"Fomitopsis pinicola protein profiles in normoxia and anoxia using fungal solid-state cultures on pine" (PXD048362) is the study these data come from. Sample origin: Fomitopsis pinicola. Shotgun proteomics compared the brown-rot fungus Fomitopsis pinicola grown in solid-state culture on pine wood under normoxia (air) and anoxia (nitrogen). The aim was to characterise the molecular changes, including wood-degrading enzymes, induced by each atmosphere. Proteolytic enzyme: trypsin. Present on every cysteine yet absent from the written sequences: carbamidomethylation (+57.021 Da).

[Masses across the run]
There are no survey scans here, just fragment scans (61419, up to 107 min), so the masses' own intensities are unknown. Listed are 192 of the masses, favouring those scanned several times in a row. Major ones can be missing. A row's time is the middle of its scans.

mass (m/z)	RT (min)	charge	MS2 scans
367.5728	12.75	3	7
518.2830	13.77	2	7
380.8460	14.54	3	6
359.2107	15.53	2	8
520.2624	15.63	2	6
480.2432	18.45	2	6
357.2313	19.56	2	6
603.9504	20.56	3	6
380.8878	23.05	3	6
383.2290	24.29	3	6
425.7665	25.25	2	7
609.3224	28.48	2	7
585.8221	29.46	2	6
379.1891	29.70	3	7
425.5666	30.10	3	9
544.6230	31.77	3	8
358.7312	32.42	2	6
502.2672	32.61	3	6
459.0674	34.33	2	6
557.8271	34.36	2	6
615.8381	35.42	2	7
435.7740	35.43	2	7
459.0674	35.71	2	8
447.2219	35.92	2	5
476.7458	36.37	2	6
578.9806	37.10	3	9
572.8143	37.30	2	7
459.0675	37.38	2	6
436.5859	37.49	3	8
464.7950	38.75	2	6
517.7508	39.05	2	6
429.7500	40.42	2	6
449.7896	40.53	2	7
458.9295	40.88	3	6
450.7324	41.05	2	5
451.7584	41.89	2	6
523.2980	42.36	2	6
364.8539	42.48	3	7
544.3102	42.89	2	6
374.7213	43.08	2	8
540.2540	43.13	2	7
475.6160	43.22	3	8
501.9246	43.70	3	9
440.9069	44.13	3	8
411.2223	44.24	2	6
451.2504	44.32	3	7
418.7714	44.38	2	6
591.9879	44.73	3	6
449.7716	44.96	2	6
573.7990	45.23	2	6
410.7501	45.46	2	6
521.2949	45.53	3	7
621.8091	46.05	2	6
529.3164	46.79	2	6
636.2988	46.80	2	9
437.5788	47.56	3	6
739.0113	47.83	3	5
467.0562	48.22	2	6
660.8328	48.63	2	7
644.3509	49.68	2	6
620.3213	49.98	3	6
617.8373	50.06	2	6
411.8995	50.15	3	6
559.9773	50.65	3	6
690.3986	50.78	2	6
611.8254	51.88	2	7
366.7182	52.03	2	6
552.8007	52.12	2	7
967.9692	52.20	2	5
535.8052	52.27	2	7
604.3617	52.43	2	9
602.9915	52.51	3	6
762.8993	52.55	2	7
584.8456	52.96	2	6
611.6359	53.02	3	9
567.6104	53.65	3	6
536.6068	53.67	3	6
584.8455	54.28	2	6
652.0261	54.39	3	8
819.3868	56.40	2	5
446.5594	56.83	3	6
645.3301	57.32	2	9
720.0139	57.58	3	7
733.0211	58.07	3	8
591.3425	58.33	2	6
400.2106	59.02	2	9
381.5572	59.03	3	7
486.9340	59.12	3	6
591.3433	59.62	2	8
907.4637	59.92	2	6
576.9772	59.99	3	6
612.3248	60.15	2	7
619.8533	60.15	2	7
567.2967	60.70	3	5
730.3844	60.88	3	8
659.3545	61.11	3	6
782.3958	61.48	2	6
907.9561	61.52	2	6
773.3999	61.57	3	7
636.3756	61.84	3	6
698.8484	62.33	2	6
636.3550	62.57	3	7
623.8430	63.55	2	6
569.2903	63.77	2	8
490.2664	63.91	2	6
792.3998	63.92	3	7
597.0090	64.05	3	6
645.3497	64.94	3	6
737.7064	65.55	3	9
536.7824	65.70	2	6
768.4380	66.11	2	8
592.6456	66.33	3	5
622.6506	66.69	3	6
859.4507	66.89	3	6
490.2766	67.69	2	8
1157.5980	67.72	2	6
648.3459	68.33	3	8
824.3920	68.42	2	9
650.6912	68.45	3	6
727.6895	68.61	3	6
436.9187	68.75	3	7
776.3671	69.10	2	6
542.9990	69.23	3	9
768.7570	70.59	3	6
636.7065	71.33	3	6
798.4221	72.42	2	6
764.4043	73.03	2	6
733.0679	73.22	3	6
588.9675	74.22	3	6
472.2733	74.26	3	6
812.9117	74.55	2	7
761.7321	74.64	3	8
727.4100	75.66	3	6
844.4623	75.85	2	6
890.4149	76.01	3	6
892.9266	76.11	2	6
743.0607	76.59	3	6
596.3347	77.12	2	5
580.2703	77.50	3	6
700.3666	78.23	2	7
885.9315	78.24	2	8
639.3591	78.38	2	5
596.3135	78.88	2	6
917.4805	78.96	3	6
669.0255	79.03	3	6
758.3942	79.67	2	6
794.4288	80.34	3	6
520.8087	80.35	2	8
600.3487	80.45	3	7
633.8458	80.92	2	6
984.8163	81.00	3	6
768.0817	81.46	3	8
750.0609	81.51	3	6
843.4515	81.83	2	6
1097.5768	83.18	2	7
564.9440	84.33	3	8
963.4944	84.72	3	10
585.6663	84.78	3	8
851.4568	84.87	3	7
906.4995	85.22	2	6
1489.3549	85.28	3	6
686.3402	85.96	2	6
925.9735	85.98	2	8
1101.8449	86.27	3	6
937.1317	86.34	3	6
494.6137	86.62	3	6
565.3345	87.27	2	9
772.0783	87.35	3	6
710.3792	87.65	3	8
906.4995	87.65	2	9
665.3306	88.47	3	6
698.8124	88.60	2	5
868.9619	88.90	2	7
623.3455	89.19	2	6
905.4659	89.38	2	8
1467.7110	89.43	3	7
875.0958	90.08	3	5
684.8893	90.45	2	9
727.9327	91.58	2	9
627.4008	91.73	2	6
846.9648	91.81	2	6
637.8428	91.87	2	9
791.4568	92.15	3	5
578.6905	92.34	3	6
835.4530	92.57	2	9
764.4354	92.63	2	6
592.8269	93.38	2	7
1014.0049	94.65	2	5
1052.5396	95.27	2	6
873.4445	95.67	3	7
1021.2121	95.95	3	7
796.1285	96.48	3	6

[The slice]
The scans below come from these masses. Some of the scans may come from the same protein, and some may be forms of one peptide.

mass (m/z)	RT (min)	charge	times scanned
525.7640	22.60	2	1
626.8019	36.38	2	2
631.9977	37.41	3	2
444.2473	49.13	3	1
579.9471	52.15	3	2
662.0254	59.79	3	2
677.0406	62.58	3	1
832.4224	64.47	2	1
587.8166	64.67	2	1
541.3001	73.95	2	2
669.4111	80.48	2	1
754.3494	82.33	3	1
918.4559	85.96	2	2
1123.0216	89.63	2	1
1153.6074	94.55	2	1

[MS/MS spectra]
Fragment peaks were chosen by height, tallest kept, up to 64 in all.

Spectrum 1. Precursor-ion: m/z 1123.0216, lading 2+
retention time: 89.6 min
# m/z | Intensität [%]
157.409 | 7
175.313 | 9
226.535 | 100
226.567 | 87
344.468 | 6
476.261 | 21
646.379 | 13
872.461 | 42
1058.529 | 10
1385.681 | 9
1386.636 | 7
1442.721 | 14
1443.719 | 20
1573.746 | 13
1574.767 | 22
Assignment: AAEEDGVMGGGNVWPEGLPGFR (fairly high)
Source protein: Fe2OG dioxygenase domain-containing protein (FOMPIDRAFT_1170056, S8DS29, Fomitopsis schrenkii)
Annotation:
y4 476.261
y6 646.379
y8 872.461
y9 1058.529
y13 1385.681
y14 1442.721
y14 isotope 1443.719
y15 1573.746

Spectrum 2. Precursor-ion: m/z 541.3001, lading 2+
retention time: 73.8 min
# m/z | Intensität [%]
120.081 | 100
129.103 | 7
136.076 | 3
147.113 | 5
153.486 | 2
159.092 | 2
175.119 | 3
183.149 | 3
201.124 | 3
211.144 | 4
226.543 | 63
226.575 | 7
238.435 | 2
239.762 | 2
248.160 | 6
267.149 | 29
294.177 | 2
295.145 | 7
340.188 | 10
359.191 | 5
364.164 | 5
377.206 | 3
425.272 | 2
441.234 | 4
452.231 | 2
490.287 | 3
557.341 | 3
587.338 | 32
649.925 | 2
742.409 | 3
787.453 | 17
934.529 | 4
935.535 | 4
Assignment: FFSLPLETK (high)
Source protein: Fe2OG dioxygenase domain-containing protein (FOMPIDRAFT_1170056, S8DS29, Fomitopsis schrenkii)
Annotation:
immonium F 120.081
y1-18 129.103
y1 147.113
internal LP-28 183.149
internal SL 201.124
internal LP 211.144
y2 248.160
a2 267.149
y5^2 294.177
b2 295.145
internal PLE 340.188
y3-18 359.191
b3-18 364.164
y3 377.206
internal PLET 441.234
y4 490.287
y5 587.338
y7 787.453
y8 934.529
y8 isotope 935.535

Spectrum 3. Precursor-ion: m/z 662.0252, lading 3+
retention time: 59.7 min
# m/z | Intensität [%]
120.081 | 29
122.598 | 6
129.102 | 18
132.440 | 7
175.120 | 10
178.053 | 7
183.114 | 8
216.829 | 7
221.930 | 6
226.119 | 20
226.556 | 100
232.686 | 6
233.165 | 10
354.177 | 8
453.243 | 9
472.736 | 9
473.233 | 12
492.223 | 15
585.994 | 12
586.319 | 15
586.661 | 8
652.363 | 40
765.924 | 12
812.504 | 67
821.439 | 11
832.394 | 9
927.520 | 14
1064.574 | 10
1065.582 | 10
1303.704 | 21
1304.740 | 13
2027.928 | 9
Assignment: LDPQGAVPAAHDPTGLIVGR (fairly high)
Source protein: Uncharacterized protein (FOMPIDRAFT_130886, S8DUT2, Fomitopsis schrenkii)
Annotation:
y1 175.120
internal PQGA 354.177
internal PQGAV 453.243
internal PAAHD 492.223
y13^2 652.363
y16^2 765.924
y8 812.504
y17-17^2 821.439
y9 927.520
y10 1064.574
y10 isotope 1065.582
y13 1303.704

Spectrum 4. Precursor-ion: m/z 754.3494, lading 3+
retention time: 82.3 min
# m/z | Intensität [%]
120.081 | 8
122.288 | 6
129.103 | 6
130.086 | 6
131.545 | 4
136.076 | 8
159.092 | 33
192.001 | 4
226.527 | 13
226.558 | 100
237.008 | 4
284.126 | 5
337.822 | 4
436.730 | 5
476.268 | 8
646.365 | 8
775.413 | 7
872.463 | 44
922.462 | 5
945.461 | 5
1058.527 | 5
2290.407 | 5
Against scan 1, this peptide measures about 16.00 Da heavier. Recurring here: scan 1's y4, y6, y8 and y9.
Assignment: AAEEDGVM(+15.99)GGGNVWPEGLPGFR (low)
Source protein: Fe2OG dioxygenase domain-containing protein (FOMPIDRAFT_1170056, S8DS29, Fomitopsis schrenkii), if the peptide is right
Annotation:
immonium F 120.081
immonium W 159.092
internal PEG 284.126
y8^2 436.730
y4 476.268
y6 646.365
y7 775.413
y8 872.463
y9 1058.527

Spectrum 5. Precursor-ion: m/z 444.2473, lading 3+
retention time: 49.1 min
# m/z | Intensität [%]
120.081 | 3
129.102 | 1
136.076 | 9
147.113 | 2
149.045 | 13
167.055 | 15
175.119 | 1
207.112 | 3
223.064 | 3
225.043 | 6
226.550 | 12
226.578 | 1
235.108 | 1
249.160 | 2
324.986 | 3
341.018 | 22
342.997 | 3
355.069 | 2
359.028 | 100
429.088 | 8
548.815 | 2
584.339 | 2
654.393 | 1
Assignment: YAAYAFTVIRR (fairly high)
Source protein: Uncharacterized protein (FOMPIDRAFT_130886, S8DUT2, Fomitopsis schrenkii)
Annotation:
immonium F 120.081
immonium Y 136.076
y1 175.119
a2 207.112
b2 235.108
y9^2 548.815
y10^2 584.339

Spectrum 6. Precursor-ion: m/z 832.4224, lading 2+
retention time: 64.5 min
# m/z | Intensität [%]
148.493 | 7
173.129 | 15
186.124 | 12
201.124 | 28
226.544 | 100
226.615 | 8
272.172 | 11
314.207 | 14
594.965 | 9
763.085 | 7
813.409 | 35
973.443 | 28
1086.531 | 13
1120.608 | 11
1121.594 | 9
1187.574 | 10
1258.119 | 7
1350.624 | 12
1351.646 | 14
Assignment: TVLYTLCPVTDEPR (high)
Source protein: Uncharacterized protein (FOMPIDRAFT_130886, S8DUT2, Fomitopsis schrenkii)
Annotation:
a2 173.129
b2 201.124
y2 272.172
b3 314.207
y7 813.409
y8 973.443
y9 1086.531
y10 1187.574

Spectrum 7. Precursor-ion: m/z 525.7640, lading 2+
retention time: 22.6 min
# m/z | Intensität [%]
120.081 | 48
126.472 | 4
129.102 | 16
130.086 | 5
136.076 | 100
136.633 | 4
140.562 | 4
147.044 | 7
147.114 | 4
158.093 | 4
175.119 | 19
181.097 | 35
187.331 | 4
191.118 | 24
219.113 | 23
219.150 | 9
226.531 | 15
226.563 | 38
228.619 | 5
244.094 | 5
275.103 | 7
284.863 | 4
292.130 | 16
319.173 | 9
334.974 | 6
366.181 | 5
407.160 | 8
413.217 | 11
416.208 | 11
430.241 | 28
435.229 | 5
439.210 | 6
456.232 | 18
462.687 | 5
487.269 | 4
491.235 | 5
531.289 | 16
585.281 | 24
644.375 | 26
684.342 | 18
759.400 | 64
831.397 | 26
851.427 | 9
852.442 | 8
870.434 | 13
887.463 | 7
Assignment: YQDLTPSAR (high)
Source protein: Uncharacterized protein (FOMPIDRAFT_130886, S8DUT2, Fomitopsis schrenkii)
Annotation:
immonium Y 136.076
y1-17 158.093
y1 175.119
internal QD 244.094
b2-17 275.103
b2 292.130
b3 407.160
y4-17 413.217
y4 430.241
y8-18^2 435.229
y5 531.289
y6 644.375
y7 759.400
y8-17 870.434
y8 887.463

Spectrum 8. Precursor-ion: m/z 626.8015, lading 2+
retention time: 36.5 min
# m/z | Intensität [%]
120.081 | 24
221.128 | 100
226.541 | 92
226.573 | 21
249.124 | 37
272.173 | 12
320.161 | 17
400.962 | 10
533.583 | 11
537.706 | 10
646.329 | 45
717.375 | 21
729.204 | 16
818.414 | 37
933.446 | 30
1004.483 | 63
Assignment: TFADTAPNYPR (high)
Source protein: Uncharacterized protein (FOMPIDRAFT_130886, S8DUT2, Fomitopsis schrenkii)
Annotation:
immonium F 120.081
a2 221.128
b2 249.124
y2 272.173
b3 320.161
y5 646.329
y6 717.375
y7 818.414
y8 933.446
y9 1004.483

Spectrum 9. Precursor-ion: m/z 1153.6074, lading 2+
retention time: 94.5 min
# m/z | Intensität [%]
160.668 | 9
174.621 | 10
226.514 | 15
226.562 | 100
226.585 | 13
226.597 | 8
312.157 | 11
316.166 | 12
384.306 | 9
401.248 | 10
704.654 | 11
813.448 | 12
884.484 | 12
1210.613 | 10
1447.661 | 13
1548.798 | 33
Assignment: ISELPAFPIQYYAGPGGVEGLK (low)
Source protein: Uncharacterized protein (FOMPIDRAFT_130886, S8DUT2, Fomitopsis schrenkii), if the peptide is right
Annotation:
b3-18 312.157
internal PAF 316.166
y9 813.448
y10 884.484
y12 1210.613
y15 1548.798

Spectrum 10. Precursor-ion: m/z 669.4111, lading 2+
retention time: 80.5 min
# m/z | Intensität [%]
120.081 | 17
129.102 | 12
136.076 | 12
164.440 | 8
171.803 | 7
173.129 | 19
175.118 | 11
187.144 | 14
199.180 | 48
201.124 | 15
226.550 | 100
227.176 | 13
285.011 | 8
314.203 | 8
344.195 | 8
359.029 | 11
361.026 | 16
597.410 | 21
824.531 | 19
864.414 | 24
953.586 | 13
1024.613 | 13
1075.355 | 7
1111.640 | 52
Assignment: LISAENLPLLVR (high)
Source protein: Rap-GAP domain-containing protein (FOMPIDRAFT_1166653, S8DVZ4, Fomitopsis schrenkii)
Annotation:
internal IS-28 173.129
y1 175.118
a2 199.180
internal IS 201.124
b2 227.176
b3 314.203
y5 597.410
y7 824.531
y8 953.586
y9 1024.613
y10 1111.640

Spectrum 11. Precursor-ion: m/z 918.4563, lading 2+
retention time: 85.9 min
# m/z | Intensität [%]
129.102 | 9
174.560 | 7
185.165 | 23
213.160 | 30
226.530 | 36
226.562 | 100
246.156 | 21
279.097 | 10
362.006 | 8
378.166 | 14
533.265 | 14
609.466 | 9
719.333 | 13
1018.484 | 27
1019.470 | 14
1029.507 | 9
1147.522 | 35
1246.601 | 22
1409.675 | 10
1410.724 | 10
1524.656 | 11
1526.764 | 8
Assignment: LVVDYVEADIADATDAR (high)
Source protein: Uncharacterized protein (FOMPIDRAFT_130886, S8DUT2, Fomitopsis schrenkii)
Annotation:
a2 185.165
b2 213.160
y2 246.156
internal DY 279.097
internal VDY 378.166
y5 533.265
y7 719.333
y10 1018.484
y11 1147.522
y12 1246.601
y13 1409.675
y14 1524.656

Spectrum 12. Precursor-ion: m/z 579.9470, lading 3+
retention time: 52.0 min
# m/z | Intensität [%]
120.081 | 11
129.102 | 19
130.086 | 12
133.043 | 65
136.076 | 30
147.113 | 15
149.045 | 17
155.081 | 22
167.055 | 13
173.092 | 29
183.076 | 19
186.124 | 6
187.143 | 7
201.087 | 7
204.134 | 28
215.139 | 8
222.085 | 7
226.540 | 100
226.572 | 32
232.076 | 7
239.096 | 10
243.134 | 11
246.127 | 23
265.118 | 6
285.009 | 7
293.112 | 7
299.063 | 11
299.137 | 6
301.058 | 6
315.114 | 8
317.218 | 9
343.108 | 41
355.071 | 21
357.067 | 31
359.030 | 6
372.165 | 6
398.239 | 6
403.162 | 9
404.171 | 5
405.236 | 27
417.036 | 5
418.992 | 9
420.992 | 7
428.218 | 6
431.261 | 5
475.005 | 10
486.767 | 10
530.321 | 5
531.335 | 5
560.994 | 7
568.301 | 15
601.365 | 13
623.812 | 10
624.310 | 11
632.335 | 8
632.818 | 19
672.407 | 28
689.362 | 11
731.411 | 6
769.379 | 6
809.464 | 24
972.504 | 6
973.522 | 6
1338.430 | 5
Assignment: EACLEYYHAAVNLGK (high)
Source protein: Fe2OG dioxygenase domain-containing protein (FOMPIDRAFT_1170056, S8DS29, Fomitopsis schrenkii)
Annotation:
y1-18 129.102
y1-17 130.086
immonium C(cam) 133.043
immonium Y 136.076
y1 147.113
a2 173.092
b2-18 183.076
y2-18 186.124
b2 201.087
y2 204.134
y3 317.218
b3-18 343.108
internal YHA 372.165
internal AVNL 398.239
internal CLE 403.162
y8^2 405.236
y4 431.261
y9^2 486.767
y10^2 568.301
y6 601.365
y11-18^2 623.812
y11-17^2 624.310
y11^2 632.818
y7 672.407
y12^2 689.362
y13^2 769.379
y8 809.464

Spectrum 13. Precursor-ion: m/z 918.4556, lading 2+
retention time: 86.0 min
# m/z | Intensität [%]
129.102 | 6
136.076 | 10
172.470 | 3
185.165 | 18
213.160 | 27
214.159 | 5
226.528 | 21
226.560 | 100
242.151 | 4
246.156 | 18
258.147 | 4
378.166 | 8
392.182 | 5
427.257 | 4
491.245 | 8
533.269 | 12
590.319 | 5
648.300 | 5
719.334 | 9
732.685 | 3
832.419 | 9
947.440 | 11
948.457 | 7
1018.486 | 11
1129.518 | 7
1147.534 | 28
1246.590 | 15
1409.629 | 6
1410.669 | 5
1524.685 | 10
Same precursor as scan 11 and at about the same time. Recurring here: scan 11's b2, y2, y5, y7, y10, y11, y12 and y14.
Assignment: LVVDYVEADIADATDAR (high)
Source protein: Uncharacterized protein (FOMPIDRAFT_130886, S8DUT2, Fomitopsis schrenkii)
Annotation:
immonium Y 136.076
a2 185.165
b2 213.160
y2 246.156
internal VDY 378.166
internal YVE 392.182
b4 427.257
y5 533.269
b5 590.319
y6 648.300
y7 719.334
y8 832.419
y9 947.440
y10 1018.486
y11-18 1129.518
y11 1147.534
y12 1246.590
y14 1524.685

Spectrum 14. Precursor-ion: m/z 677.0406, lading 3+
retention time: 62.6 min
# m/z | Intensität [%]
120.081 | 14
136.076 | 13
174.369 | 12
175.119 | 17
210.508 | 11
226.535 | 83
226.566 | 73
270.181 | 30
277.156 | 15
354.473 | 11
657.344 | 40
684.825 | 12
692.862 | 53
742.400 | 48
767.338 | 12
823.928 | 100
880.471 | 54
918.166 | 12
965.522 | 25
Assignment: VGILYVAPGQREESEILR (fairly high)
Source protein: Rap-GAP domain-containing protein (FOMPIDRAFT_1166653, S8DVZ4, Fomitopsis schrenkii)
Annotation:
immonium Y 136.076
y1 175.119
b3 270.181
internal LY 277.156
y11^2 657.344
y12^2 692.862
y13^2 742.400
y14^2 823.928
y15^2 880.471
y17^2 965.522

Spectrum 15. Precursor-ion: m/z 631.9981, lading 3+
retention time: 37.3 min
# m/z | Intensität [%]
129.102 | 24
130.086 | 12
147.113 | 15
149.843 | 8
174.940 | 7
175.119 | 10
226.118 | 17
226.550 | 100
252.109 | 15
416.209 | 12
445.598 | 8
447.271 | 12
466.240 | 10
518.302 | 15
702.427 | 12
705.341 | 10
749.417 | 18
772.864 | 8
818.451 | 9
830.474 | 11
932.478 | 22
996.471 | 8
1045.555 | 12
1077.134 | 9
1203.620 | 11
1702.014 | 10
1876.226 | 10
Assignment: NHTIPQSAIDDAIASGKR (high)
Source protein: Fe2OG dioxygenase domain-containing protein (FOMPIDRAFT_1170056, S8DS29, Fomitopsis schrenkii)
Annotation:
y1 175.119
b2 252.109
b8-18^2 416.209
y4 447.271
b4 466.240
y5 518.302
y7 702.427
y9 932.478
y10 1045.555
y12 1203.620

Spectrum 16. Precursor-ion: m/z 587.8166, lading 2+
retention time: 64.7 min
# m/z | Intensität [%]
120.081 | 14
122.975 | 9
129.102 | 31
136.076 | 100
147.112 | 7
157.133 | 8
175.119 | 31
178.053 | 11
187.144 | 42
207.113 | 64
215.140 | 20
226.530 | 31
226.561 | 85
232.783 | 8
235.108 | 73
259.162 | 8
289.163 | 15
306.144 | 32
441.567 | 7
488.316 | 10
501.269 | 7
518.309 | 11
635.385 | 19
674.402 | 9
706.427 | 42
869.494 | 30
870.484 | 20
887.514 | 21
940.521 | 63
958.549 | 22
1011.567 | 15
Assignment: YAAYAFTVIR (high)
Source protein: Uncharacterized protein (FOMPIDRAFT_130886, S8DUT2, Fomitopsis schrenkii)
Annotation:
immonium F 120.081
immonium Y 136.076
y1 175.119
a2 207.113
b2 235.108
b3 306.144
y4 488.316
y5 635.385
y6 706.427
y7 869.494
y8 940.521
y9 1011.567
Apparently also in the isolation window: TLAGGVGVPFVR (2+), giving b2 215.140, y4 518.309, y6 674.402, y9 887.514, y10 958.549

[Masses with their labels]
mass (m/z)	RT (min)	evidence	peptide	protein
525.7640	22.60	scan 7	YQDLTPSAR	Uncharacterized protein (S8DUT2)
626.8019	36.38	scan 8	TFADTAPNYPR	Uncharacterized protein (S8DUT2)
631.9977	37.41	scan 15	NHTIPQSAIDDAIASGKR	Fe2OG dioxygenase domain-containing protein (S8DS29)
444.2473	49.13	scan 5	YAAYAFTVIRR	Uncharacterized protein (S8DUT2)
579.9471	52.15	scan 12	EACLEYYHAAVNLGK	Fe2OG dioxygenase domain-containing protein (S8DS29)
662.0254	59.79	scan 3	LDPQGAVPAAHDPTGLIVGR	Uncharacterized protein (S8DUT2)
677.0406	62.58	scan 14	VGILYVAPGQREESEILR	Rap-GAP domain-containing protein (S8DVZ4)
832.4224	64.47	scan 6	TVLYTLCPVTDEPR	Uncharacterized protein (S8DUT2)
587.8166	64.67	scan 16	YAAYAFTVIR	Uncharacterized protein (S8DUT2)
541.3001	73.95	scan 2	FFSLPLETK	Fe2OG dioxygenase domain-containing protein (S8DS29)
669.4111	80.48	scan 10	LISAENLPLLVR	Rap-GAP domain-containing protein (S8DVZ4)
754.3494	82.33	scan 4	AAEEDGVM(+15.99)GGGNVWPEGLPGFR (uncertain)	Fe2OG dioxygenase domain-containing protein (S8DS29), if the peptide is right
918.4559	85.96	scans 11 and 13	LVVDYVEADIADATDAR	Uncharacterized protein (S8DUT2)
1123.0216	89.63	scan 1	AAEEDGVMGGGNVWPEGLPGFR	Fe2OG dioxygenase domain-containing protein (S8DS29)
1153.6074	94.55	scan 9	ISELPAFPIQYYAGPGGVEGLK (uncertain)	Uncharacterized protein (S8DUT2), if the peptide is right

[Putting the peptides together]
- Scans 1, 2, 12 and 15: 4 peptides of Fe2OG dioxygenase domain-containing protein (FOMPIDRAFT_1170056, S8DS29, Fomitopsis schrenkii). These scans cover residues 58-84 and 131-167 of its 334 residues. Scan 4 may belong here too.
- Scans 3, 5, 6, 7, 8, 11, 13 and 16: 7 peptides of Uncharacterized protein (FOMPIDRAFT_130886, S8DUT2, Fomitopsis schrenkii). These scans cover residues 77-87, 215-228, 241-260, 273-289, 387-397 and 629-637 of its 716 residues. Scan 9 may belong here too.
- Scans 10 and 14: 2 peptides of Rap-GAP domain-containing protein (FOMPIDRAFT_1166653, S8DVZ4, Fomitopsis schrenkii). These scans cover residues 1638-1655 and 1802-1813 of its 1883 residues.